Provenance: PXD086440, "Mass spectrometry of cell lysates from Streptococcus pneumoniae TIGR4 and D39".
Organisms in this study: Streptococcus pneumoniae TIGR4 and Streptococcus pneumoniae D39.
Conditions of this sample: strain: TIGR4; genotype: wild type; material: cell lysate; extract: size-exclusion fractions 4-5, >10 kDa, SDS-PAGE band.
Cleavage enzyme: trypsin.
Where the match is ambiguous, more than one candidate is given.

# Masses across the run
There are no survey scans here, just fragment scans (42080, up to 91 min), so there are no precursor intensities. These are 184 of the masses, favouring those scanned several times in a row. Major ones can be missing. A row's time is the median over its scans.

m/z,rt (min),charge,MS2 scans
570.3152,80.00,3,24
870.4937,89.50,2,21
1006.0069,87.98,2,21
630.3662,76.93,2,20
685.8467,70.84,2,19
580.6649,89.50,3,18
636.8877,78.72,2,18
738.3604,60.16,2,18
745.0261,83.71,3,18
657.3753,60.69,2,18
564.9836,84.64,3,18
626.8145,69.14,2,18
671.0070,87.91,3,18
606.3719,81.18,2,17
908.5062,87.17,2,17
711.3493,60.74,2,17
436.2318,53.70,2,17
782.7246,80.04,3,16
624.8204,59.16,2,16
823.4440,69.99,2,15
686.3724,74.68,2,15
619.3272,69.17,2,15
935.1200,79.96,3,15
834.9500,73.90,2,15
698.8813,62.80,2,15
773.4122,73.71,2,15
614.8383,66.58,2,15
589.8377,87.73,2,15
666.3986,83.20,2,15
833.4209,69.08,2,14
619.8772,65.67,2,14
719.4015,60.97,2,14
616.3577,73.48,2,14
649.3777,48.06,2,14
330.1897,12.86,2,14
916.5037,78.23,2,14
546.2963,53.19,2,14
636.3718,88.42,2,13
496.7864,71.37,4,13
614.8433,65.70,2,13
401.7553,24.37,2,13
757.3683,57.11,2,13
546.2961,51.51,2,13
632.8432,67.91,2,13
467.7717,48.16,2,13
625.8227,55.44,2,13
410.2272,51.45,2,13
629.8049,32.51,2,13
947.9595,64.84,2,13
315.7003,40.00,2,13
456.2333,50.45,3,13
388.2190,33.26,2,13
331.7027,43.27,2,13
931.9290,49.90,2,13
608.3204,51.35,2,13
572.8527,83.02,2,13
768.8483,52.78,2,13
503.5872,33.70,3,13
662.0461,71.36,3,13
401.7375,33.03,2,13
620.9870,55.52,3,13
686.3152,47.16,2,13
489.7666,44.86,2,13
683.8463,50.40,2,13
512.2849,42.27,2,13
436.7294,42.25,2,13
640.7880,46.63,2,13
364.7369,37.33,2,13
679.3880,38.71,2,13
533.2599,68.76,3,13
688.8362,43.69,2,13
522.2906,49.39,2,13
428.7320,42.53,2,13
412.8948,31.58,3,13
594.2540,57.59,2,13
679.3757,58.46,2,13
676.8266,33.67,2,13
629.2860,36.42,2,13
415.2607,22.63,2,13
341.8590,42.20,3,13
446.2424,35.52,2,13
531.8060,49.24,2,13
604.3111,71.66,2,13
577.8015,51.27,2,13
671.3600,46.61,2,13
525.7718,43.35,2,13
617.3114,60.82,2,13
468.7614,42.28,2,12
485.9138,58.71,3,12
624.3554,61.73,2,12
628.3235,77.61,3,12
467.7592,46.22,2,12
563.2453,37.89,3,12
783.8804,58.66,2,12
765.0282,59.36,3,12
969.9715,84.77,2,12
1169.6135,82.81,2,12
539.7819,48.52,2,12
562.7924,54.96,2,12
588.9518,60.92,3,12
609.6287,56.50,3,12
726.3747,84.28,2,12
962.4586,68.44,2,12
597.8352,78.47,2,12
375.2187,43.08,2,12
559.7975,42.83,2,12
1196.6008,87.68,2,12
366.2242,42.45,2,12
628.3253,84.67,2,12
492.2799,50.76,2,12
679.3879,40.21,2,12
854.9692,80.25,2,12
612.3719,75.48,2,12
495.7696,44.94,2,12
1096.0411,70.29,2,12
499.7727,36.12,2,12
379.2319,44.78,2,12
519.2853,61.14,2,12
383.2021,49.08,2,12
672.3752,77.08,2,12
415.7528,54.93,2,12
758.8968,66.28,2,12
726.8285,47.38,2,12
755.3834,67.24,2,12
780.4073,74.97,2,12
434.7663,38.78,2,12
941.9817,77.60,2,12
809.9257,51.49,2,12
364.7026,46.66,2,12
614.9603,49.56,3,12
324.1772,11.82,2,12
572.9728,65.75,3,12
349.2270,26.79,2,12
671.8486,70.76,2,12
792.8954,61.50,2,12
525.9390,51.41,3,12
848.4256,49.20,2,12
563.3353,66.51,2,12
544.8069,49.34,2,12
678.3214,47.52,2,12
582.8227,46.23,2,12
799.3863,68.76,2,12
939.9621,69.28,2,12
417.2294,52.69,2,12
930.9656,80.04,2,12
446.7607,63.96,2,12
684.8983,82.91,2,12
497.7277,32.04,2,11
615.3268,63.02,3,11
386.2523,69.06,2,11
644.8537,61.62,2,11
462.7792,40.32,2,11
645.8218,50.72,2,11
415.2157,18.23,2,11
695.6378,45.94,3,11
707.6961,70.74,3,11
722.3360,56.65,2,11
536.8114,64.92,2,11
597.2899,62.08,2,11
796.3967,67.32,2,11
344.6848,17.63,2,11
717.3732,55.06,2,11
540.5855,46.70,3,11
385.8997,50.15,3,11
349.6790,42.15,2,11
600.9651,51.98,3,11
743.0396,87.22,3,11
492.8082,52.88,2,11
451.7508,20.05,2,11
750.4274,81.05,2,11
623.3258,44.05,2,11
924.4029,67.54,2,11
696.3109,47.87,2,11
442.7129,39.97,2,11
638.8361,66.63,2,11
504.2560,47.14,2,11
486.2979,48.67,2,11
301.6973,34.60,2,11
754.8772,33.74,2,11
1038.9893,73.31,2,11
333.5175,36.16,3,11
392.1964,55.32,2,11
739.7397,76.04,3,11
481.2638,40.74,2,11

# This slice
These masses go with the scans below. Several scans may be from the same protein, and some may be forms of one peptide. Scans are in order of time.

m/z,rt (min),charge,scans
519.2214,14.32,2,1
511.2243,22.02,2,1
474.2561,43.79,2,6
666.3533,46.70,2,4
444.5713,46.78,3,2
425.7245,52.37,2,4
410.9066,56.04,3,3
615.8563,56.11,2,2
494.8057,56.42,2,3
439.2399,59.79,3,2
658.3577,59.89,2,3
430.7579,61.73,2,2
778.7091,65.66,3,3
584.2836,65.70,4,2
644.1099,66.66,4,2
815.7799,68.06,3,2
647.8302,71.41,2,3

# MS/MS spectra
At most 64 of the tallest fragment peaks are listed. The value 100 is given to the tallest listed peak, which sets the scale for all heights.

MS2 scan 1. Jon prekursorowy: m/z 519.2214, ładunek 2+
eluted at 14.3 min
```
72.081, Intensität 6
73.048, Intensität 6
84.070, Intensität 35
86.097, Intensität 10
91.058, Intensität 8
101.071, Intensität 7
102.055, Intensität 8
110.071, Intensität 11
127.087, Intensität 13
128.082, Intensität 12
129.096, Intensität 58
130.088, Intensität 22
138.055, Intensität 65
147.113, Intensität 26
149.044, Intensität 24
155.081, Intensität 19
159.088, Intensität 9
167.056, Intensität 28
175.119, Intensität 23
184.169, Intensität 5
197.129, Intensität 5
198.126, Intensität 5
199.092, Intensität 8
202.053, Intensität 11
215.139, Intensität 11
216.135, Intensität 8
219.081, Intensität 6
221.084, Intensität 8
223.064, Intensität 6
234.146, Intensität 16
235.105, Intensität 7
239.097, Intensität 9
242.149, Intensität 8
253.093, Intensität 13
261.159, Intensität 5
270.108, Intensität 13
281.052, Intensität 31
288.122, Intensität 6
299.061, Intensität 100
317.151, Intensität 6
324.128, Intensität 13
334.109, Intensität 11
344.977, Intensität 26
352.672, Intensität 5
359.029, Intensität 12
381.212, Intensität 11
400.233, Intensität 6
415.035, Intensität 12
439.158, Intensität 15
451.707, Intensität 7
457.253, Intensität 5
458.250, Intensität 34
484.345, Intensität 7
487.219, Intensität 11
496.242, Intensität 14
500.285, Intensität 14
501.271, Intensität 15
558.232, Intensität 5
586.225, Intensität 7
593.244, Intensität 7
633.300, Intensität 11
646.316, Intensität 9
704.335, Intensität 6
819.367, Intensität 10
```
Best candidate: AM(ox)DAHDFSK (99%)
Matched peaks:
  110.071 imm H
  130.088 y1-17
  147.113 y1
  155.081 b2-64
  216.135 y2-18
  219.081 b2
  234.146 y2
  270.108 b3-64
  317.151 y5^2
  334.109 b3
  352.672 y6^2
  381.212 y3
  496.242 y4
  633.300 y5
  704.335 y6
  819.367 y7

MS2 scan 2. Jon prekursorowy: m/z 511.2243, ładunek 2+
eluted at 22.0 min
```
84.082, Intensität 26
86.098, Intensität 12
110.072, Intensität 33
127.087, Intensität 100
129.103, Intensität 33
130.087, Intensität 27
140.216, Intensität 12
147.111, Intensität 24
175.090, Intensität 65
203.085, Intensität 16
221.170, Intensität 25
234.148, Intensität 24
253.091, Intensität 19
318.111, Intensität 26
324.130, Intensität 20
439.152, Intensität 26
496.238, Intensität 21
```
Against scan 1, the neutral mass is about 15.99 Da lighter. The peaks in common include scan 1's y1, y2 and y4. Moved by the same mass: scan 1's b2 to 203.085, b3 to 318.111.
Best candidate: AMDAHDFSK (99%)
Matched peaks:
  110.072 imm H
  129.103 y1-18
  130.087 y1-17
  147.111 y1
  175.090 a2
  203.085 b2
  234.148 y2
  253.091 int(HD)
  318.111 b3
  324.130 int(DAH)
  439.152 int(DAHD)
  496.238 y4

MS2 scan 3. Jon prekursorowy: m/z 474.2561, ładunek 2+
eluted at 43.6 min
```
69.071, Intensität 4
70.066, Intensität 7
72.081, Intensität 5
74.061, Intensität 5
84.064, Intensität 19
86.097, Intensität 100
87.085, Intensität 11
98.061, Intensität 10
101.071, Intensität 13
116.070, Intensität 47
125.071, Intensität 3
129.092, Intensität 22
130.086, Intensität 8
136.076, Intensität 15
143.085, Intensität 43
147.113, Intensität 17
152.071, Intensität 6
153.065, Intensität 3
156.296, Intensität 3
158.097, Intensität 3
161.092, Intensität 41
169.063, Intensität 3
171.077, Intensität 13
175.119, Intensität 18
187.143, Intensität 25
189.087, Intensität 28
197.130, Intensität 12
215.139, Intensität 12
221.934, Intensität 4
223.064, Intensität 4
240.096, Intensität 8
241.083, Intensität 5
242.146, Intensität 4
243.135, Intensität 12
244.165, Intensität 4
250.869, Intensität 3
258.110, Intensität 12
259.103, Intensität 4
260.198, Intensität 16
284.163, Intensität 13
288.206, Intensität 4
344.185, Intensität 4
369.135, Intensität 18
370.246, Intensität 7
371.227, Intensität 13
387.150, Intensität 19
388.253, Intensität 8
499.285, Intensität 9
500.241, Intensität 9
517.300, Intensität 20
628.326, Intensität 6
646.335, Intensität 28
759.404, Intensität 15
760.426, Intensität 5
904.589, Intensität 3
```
Best candidate: STIEEQLK (99%)
Matched peaks:
  74.061 imm T
  86.097 imm L/I
  101.071 imm Q
  130.086 y1-17
  147.113 y1
  161.092 a2
  171.077 b2-18
  187.143 int(TI-28)
  189.087 b2
  197.130 int(TI-18)
  215.139 int(TI)
  240.096 int(EQ-18)
  243.135 int(IE)
  258.110 int(EQ)
  260.198 y2
  284.163 b3-18
  344.185 int(TIE)
  370.246 y3-18
  371.227 y3-17
  387.150 int(EEQ)
  388.253 y3
  499.285 y4-18
  517.300 y4
  628.326 y5-18
  646.335 y5

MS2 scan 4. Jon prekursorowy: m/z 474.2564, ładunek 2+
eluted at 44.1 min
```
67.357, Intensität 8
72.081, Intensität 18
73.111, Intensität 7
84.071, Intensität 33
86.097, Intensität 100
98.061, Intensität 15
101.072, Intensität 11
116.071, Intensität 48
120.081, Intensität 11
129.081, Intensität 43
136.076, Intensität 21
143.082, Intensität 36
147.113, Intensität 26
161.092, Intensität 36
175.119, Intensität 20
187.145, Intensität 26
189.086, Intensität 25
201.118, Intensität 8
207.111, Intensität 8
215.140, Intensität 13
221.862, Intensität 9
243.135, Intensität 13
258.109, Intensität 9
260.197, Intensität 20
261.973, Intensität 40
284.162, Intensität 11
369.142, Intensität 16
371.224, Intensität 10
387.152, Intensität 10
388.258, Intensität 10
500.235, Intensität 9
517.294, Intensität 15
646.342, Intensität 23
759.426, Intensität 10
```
The same precursor as scan 3 and at about the same time. Recurring here: scan 3's b2, y1, y2, y3, y4 and y5.
Best candidate: STIEEQLK (99%)
Matched peaks:
  86.097 imm L/I
  101.072 imm Q
  147.113 y1
  161.092 a2
  189.086 b2
  260.197 y2
  284.162 b3-18
  369.142 int(EEQ-18)
  371.224 y3-17
  387.152 int(EEQ)
  388.258 y3
  500.235 int(IEEQ)
  517.294 y4
  646.342 y5
  759.426 y6

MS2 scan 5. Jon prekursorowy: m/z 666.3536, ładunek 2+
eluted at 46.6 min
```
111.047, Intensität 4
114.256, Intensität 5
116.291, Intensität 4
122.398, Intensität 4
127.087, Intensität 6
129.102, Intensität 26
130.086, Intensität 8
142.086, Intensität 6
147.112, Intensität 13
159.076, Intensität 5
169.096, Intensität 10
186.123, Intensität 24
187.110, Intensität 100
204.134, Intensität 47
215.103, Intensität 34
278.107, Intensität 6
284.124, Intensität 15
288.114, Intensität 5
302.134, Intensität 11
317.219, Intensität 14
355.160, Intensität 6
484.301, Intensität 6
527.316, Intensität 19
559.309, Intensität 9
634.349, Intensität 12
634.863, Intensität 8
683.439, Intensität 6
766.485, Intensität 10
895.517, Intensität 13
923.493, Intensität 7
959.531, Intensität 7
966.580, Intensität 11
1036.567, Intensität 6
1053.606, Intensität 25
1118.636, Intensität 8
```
Best candidate: DVSAEM(ox)RPIIGK (99%)
Matched peaks:
  129.102 y1-18
  130.086 y1-17
  147.112 y1
  159.076 int(SA)
  186.123 y2-18
  187.110 a2
  204.134 y2
  215.103 b2
  284.124 b3-18
  302.134 b3
  317.219 y3
  355.160 b4-18
  559.309 y10^2
  634.349 p-64^2
  959.531 y8
  1053.606 y10-64

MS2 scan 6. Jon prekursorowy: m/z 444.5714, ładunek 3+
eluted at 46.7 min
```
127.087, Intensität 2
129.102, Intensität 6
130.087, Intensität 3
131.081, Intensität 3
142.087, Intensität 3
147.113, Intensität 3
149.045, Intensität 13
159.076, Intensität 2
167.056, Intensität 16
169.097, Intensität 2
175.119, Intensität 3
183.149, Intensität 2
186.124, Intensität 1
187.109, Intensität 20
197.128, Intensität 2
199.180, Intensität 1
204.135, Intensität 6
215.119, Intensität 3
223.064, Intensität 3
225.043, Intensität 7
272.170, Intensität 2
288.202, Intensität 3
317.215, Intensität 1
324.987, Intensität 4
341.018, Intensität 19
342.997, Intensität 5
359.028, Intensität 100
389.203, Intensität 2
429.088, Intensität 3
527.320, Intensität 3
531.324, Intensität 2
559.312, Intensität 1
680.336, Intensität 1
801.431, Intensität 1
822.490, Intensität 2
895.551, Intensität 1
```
The same neutral mass as scan 5, in a different charge state and at about the same time. Recurring here: scan 5's y1, y2, y3 and y10^2.
Best candidate: DVSAEM(ox)RPIIGK (90%)
Matched peaks:
  129.102 y1-18
  130.087 y1-17
  147.113 y1
  186.124 y2-18
  187.109 a2
  204.135 y2
  317.215 y3
  559.312 y10^2

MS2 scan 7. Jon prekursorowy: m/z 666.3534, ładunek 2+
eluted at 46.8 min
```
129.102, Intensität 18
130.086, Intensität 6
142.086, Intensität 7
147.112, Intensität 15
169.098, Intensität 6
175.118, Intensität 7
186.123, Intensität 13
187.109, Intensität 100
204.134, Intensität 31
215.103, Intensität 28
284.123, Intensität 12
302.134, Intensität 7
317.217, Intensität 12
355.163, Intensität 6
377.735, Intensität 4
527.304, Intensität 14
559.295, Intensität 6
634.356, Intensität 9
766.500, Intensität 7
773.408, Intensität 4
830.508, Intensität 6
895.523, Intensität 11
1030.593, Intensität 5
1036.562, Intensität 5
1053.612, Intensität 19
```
Same neutral mass as scan 6, at another charge and at about the same time. Shared peaks include scan 6's y1, y2 and y3.
Best candidate: DVSAEM(ox)RPIIGK (99%)
Matched peaks:
  129.102 y1-18
  130.086 y1-17
  147.112 y1
  186.123 y2-18
  187.109 a2
  204.134 y2
  215.103 b2
  284.123 b3-18
  302.134 b3
  317.217 y3
  355.163 b4-18
  634.356 p-64^2

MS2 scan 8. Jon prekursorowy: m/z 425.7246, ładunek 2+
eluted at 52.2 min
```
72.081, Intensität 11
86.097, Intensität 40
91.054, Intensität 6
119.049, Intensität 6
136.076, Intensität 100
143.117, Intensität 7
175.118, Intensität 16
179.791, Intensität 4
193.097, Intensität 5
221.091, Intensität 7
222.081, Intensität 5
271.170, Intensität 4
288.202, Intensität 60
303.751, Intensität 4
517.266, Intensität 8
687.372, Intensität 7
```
Best candidate: YGINDIR (99%)
Matched peaks:
  86.097 imm L/I
  136.076 imm Y
  175.118 y1
  193.097 a2
  221.091 b2
  288.202 y2
  517.266 y4
  687.372 y6

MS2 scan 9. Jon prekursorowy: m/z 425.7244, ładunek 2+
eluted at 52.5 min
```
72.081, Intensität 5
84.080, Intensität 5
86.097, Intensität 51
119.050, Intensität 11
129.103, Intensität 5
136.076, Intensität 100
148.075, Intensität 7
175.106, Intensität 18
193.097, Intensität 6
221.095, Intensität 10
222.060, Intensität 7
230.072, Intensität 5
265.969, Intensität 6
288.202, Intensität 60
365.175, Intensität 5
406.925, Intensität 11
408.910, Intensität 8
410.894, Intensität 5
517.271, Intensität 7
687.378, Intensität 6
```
The same precursor as scan 8 and at about the same time. Shared peaks include that scan's b2, y2, y4 and y6.
Best candidate: YGINDIR (95%)
Matched peaks:
  86.097 imm L/I
  136.076 imm Y
  193.097 a2
  221.095 b2
  288.202 y2
  517.271 y4
  687.378 y6

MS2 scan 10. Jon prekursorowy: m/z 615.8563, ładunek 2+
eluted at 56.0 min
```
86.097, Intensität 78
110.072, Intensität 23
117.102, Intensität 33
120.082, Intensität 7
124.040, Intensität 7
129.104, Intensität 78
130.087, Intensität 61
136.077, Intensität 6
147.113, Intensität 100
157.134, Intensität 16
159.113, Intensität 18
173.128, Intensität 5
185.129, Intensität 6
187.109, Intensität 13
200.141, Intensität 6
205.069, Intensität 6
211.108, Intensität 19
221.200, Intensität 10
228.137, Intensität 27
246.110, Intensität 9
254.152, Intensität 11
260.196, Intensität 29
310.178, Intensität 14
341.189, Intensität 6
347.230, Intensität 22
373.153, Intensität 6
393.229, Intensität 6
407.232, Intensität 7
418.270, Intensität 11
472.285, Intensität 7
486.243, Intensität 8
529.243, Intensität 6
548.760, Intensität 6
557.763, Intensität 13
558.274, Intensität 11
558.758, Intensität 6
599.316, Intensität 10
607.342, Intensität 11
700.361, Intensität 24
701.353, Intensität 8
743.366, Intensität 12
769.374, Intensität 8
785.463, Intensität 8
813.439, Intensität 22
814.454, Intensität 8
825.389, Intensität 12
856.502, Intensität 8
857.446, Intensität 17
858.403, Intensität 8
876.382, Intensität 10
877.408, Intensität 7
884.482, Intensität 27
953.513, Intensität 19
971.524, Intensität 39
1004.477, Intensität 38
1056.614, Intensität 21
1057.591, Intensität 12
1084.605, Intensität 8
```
Best candidate: ALREETLASLK (99%)
Matched peaks:
  86.097 imm L/I
  129.104 y1-18
  130.087 y1-17
  147.113 y1
  157.134 a2
  185.129 b2
  260.196 y2
  347.230 y3
  407.232 b7^2
  418.270 y4
  599.316 b5
  607.342 p-17^2
  700.361 b6
  813.439 b7
  884.482 b8
  953.513 b9-18
  971.524 b9
  1056.614 a10
  1084.605 b10

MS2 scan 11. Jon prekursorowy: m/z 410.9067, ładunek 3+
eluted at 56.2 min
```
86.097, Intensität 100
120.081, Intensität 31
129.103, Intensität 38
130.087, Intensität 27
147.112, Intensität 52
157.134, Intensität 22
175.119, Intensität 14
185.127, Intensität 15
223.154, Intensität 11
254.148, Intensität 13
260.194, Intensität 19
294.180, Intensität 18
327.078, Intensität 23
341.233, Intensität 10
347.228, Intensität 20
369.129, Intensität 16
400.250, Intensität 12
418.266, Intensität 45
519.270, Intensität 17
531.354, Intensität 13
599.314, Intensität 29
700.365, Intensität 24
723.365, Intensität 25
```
The same neutral mass as scan 10, at another charge and at about the same time. The peaks in common include that scan's b2, b5, b6, y1, y2, y3 and y4.
Best candidate: ALREETLASLK (99%)
Matched peaks:
  86.097 imm L/I
  129.103 y1-18
  130.087 y1-17
  147.112 y1
  157.134 a2
  185.127 b2
  260.194 y2
  341.233 b3
  347.228 y3
  400.250 y4-18
  418.266 y4
  531.354 y5
  599.314 b5
  700.365 b6

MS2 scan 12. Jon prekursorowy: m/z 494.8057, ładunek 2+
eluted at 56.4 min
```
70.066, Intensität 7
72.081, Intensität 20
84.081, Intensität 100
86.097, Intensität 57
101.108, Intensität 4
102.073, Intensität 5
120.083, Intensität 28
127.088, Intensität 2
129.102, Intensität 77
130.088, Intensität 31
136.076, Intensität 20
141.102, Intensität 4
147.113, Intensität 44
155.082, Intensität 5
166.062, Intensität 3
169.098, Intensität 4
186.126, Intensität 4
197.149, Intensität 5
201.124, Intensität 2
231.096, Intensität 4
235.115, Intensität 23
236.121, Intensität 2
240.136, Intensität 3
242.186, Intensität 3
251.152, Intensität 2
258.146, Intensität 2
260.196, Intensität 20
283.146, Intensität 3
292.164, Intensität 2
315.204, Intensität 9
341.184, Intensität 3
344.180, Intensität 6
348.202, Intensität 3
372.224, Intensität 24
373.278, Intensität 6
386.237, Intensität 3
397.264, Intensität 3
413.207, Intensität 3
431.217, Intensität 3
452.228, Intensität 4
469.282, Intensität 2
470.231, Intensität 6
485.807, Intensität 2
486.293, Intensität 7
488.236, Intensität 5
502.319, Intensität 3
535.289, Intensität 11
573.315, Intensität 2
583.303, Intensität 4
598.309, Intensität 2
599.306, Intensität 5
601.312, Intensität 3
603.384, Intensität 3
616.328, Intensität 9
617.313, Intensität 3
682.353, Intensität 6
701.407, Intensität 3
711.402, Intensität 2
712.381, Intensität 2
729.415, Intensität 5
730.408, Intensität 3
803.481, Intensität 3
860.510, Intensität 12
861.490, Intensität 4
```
Best candidate: KGSLTEILK (99%)
Matched peaks:
  84.081 imm K-17
  86.097 imm L/I
  101.108 a1
  129.102 y1-18
  130.088 y1-17
  147.113 y1
  169.098 b2-17
  186.126 b2
  240.136 int(GSL-18)
  242.186 y2-18
  258.146 int(GSL)
  260.196 y2
  344.180 int(LTE)
  373.278 y3
  386.237 b4
  469.282 b5-18
  485.807 p-18^2
  486.293 p-17^2
  502.319 y4
  598.309 b6-18
  599.306 b6-17
  616.328 b6
  711.402 b7-18
  712.381 b7-17
  729.415 b7
  803.481 y7
  860.510 y8

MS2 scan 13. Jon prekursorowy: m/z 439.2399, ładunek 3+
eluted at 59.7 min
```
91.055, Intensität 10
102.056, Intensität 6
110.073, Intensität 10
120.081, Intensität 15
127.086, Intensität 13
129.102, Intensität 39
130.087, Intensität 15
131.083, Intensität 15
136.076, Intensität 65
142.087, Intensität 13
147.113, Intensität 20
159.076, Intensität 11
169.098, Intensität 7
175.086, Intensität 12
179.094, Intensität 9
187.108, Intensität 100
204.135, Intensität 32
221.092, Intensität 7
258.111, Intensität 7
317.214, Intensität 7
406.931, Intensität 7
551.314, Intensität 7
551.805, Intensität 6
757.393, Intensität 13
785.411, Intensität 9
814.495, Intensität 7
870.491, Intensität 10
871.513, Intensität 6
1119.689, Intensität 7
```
Compared with scan 7, this peptide measures about 15.99 Da lighter. Shared peaks include that scan's y1, y2 and y3.
Best candidate: DVSAEMRPIIGK (90%)
Matched peaks:
  102.056 imm E
  129.102 y1-18
  130.087 y1-17
  147.113 y1
  187.108 a2
  204.135 y2
  317.214 y3
  551.314 y10^2
  814.495 y7

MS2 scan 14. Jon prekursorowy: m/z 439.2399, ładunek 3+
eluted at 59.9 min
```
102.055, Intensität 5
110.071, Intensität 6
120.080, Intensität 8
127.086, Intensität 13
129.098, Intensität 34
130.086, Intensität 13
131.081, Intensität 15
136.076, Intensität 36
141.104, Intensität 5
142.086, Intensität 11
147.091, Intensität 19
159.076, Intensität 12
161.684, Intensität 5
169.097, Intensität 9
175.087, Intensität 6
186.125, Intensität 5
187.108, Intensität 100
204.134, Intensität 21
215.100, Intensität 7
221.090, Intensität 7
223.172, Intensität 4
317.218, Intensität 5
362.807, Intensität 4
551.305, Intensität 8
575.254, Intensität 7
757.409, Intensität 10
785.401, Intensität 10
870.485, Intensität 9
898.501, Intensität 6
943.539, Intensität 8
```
The same precursor as scan 13 and at about the same time. Recurring here: that scan's y2, y3 and y10^2.
Best candidate: DVSAEMRPIIGK (90%)
Matched peaks:
  102.055 imm E
  130.086 y1-17
  186.125 y2-18
  187.108 a2
  204.134 y2
  215.100 b2
  317.218 y3
  551.305 y10^2
  943.539 y8

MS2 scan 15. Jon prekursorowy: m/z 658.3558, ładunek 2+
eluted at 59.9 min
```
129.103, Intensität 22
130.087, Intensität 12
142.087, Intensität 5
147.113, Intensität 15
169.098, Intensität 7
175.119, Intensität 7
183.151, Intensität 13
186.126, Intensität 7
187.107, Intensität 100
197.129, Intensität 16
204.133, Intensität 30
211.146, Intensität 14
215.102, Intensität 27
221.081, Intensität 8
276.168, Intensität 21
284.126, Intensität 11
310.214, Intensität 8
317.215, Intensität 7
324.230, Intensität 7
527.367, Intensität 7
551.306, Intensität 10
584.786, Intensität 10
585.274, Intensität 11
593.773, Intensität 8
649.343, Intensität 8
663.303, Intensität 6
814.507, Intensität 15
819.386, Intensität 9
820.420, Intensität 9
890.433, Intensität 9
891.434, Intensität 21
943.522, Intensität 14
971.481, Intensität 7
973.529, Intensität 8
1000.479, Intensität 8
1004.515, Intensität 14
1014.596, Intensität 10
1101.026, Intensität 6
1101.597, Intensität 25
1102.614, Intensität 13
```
The same neutral mass as scan 13, at another charge and at about the same time. The peaks in common include that scan's y1, y2, y3, y7 and y10^2.
Best candidate: DVSAEMRPIIGK (99%)
Matched peaks:
  129.103 y1-18
  130.087 y1-17
  147.113 y1
  187.107 a2
  204.133 y2
  215.102 b2
  284.126 b3-18
  317.215 y3
  551.306 y10^2
  649.343 p-18^2
  814.507 y7
  943.522 y8
  1014.596 y9
  1101.597 y10

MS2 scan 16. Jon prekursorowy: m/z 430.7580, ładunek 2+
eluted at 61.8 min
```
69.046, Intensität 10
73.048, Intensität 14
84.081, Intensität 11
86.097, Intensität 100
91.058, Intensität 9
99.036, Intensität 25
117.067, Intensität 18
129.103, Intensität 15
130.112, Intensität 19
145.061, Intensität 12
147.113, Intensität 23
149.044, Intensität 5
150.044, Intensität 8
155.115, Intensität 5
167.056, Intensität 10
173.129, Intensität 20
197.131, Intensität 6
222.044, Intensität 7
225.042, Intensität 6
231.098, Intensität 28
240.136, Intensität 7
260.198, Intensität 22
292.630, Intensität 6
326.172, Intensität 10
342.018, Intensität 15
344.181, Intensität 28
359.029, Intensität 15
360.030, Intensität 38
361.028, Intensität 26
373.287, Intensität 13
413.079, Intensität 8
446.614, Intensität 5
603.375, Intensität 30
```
Relative to scan 12, this peptide measures about 128.10 Da lighter. Recurring here: scan 12's y1, y2 and y3.
Best candidate: GSLTEILK (85%)
Matched peaks:
  84.081 imm K-17
  86.097 imm L/I
  117.067 a2
  129.103 y1-18
  145.061 b2
  147.113 y1
  240.136 b3-18
  260.198 y2
  326.172 int(LTE-18)
  344.181 int(LTE)
  373.287 y3
  603.375 y5

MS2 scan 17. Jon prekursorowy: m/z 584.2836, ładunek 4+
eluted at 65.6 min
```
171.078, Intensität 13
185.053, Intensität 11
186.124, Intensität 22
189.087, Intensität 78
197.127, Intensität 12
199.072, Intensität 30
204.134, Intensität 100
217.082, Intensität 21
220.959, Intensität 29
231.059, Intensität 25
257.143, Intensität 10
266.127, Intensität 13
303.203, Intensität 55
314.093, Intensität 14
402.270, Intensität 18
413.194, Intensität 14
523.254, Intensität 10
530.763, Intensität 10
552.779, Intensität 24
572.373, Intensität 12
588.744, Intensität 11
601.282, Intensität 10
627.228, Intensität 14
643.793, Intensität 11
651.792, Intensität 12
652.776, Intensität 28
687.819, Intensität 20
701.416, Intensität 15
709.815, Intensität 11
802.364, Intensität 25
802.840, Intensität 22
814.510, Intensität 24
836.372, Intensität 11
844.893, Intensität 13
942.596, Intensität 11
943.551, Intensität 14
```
Best candidate: DTDDATHSHQFHQIEGLVVGK (90%)
Matched peaks:
  186.124 y2-18
  189.087 a2
  199.072 b2-18
  204.134 y2
  217.082 b2
  231.059 int(DD)
  303.203 y3
  314.093 b3-18
  402.270 y4
  413.194 int(HQF)
  572.373 y6
  701.416 y7
  814.510 y8

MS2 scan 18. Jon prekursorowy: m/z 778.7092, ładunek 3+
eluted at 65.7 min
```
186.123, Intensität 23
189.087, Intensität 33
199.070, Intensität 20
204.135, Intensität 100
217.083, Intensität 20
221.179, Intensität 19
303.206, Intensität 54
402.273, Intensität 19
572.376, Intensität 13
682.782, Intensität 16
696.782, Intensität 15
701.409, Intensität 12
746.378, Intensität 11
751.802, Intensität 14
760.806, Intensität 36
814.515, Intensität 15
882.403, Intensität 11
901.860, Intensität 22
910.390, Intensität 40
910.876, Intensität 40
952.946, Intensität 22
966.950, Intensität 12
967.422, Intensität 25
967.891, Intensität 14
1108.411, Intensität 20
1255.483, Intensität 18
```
Same neutral mass as scan 17, in a different charge state and at about the same time. The peaks in common include that scan's b2, y2, y3, y4, y6, y7 and y8.
Best candidate: DTDDATHSHQFHQIEGLVVGK (99%)
Matched peaks:
  186.123 y2-18
  189.087 a2
  199.070 b2-18
  204.135 y2
  217.083 b2
  303.206 y3
  402.273 y4
  572.376 y6
  696.782 b12^2
  701.409 y7
  751.802 b13-18^2
  760.806 b13^2
  814.515 y8
  901.860 b16-17^2
  910.390 b16^2
  1108.411 b10
  1255.483 b11

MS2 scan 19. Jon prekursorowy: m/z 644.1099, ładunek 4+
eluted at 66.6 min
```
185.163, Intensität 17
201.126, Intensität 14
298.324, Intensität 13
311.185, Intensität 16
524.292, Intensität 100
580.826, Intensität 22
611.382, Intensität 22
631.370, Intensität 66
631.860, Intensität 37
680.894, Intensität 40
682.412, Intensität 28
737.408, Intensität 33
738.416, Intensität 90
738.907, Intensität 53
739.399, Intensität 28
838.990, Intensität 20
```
Best candidate: KVAAQLASESIDVTLPGRPVATGHR (90%)
Matched peaks:
  311.185 int(PGR)
  524.292 y10^2
  580.826 y11^2
  611.382 b6
  631.370 y12^2
  680.894 y13^2
  682.412 b7
  737.408 y7
  738.416 y14^2

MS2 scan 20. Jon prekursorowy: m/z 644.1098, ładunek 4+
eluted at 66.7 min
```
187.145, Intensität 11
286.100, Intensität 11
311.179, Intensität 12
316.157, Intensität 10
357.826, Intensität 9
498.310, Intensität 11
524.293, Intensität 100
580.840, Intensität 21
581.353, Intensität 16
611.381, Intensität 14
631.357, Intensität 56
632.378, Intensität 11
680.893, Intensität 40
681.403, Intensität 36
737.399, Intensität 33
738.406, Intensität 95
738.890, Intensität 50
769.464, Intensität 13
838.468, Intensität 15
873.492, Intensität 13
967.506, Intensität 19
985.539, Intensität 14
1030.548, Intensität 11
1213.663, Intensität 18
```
The same precursor as scan 19 and at about the same time. The peaks in common include that scan's b6, y7, y10^2, y11^2, y12^2, y13^2 and y14^2.
Best candidate: KVAAQLASESIDVTLPGRPVATGHR (90%)
Matched peaks:
  498.310 b5
  524.293 y10^2
  580.840 y11^2
  611.381 b6
  631.357 y12^2
  680.893 y13^2
  737.399 y7
  738.406 y14^2
  769.464 b8
  838.468 y16^2
  967.506 b10-18
  985.539 b10
  1030.548 y10-17
  1213.663 b12

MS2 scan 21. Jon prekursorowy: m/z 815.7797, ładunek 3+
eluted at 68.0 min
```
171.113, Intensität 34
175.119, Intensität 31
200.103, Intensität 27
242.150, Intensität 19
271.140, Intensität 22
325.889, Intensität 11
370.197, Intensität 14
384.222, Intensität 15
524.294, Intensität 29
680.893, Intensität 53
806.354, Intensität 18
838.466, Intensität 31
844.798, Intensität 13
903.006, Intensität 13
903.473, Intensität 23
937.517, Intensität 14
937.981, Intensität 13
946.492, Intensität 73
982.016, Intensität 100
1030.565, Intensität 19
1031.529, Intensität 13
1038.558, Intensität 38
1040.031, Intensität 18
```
Compared with scan 20, the neutral mass is about 128.09 Da lighter. The peaks in common include scan 20's y10^2, y13^2 and y16^2.
Best candidate: VAAQLASESIDVTLPGRPVATGHR (90%)
Matched peaks:
  171.113 b2
  175.119 y1
  200.103 int(AQ)
  242.150 b3
  271.140 int(AAQ)
  384.222 int(AAQL)
  524.294 y10^2
  680.893 y13^2
  838.466 y16^2
  937.981 y18-17^2
  946.492 y18^2
  982.016 y19^2
  1030.565 y10-17
  1038.558 y20^2

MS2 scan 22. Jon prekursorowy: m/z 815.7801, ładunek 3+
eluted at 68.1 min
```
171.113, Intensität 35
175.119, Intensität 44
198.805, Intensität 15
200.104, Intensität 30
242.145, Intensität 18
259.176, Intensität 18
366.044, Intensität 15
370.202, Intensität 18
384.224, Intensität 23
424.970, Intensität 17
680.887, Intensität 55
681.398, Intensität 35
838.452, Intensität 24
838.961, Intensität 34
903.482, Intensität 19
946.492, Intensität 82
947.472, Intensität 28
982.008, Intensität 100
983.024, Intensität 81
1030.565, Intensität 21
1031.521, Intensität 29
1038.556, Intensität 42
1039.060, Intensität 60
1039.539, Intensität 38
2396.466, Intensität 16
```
Same precursor as scan 21 and at about the same time. Recurring here: that scan's b2, b3, y1, y13^2, y16^2, y18^2, y19^2 and y20^2.
Best candidate: VAAQLASESIDVTLPGRPVATGHR (90%)
Matched peaks:
  171.113 b2
  175.119 y1
  242.145 b3
  370.202 b4
  680.887 y13^2
  838.452 y16^2
  903.482 b18^2
  946.492 y18^2
  982.008 y19^2
  1030.565 y10-17
  1038.556 y20^2
  1039.060 b21^2

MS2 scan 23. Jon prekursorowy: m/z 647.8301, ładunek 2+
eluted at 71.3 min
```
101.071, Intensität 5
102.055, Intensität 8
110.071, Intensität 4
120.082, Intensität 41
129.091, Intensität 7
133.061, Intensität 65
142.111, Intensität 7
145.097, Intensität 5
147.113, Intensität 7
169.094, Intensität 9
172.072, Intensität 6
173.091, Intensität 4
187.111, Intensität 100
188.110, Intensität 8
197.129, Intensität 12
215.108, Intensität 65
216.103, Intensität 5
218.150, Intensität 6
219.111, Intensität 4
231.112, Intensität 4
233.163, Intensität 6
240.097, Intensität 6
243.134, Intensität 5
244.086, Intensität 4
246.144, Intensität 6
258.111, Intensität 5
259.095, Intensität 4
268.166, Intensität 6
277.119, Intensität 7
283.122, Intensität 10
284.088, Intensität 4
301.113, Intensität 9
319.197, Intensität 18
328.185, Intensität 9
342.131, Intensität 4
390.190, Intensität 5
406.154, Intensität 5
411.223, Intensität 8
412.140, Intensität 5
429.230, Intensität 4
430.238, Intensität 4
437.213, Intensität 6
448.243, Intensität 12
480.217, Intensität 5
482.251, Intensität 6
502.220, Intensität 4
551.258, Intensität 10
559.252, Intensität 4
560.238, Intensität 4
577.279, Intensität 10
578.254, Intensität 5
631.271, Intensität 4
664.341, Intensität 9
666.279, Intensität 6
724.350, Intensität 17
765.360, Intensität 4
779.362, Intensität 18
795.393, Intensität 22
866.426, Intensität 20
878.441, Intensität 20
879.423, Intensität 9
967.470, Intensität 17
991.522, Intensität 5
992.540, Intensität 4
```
Best candidate: DVLTAAFEETAK (99%)
Matched peaks:
  102.055 imm E
  120.082 imm F
  145.097 int(TA-28)
  147.113 y1
  173.091 int(TA)
  218.150 y2
  219.111 int(AF)
  259.095 int(EE)
  277.119 int(FE)
  319.197 y3
  328.185 b3
  411.223 b4-18
  429.230 b4
  448.243 y4
  577.279 y5
  724.350 y6
  795.393 y7
  866.426 y8
  967.470 y9

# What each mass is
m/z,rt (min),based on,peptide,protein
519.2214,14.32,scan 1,AM(ox)DAHDFSK,pheS
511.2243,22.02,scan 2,AMDAHDFSK,pheS
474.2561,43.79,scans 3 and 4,STIEEQLK,pheS
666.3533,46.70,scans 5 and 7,DVSAEM(ox)RPIIGK,pheS
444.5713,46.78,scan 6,DVSAEM(ox)RPIIGK,pheS
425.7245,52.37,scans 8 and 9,YGINDIR,pheS
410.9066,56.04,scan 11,ALREETLASLK,a variant or close relative of pheS
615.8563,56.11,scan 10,ALREETLASLK,a variant or close relative of pheS
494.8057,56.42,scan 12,KGSLTEILK,pheS
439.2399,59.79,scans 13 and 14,DVSAEMRPIIGK,pheS
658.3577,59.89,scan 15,DVSAEMRPIIGK,pheS
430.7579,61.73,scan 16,GSLTEILK,pheS
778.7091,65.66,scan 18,DTDDATHSHQFHQIEGLVVGK,pheS
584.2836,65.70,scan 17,DTDDATHSHQFHQIEGLVVGK,pheS
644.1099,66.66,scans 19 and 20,KVAAQLASESIDVTLPGRPVATGHR,pheS
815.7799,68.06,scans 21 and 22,VAAQLASESIDVTLPGRPVATGHR,pheS
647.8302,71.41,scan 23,DVLTAAFEETAK,pheS

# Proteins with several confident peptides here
- Scans 1, 2, 3, 4, 5, 6, 7, 8, 9, 10, 11, 12, 13, 14, 15, 16, 17, 18, 19, 20, 21, 22 and 23: 11 peptides of Phenylalanine--tRNA ligase alpha subunit (pheS, Q04LU1) or of its close relatives.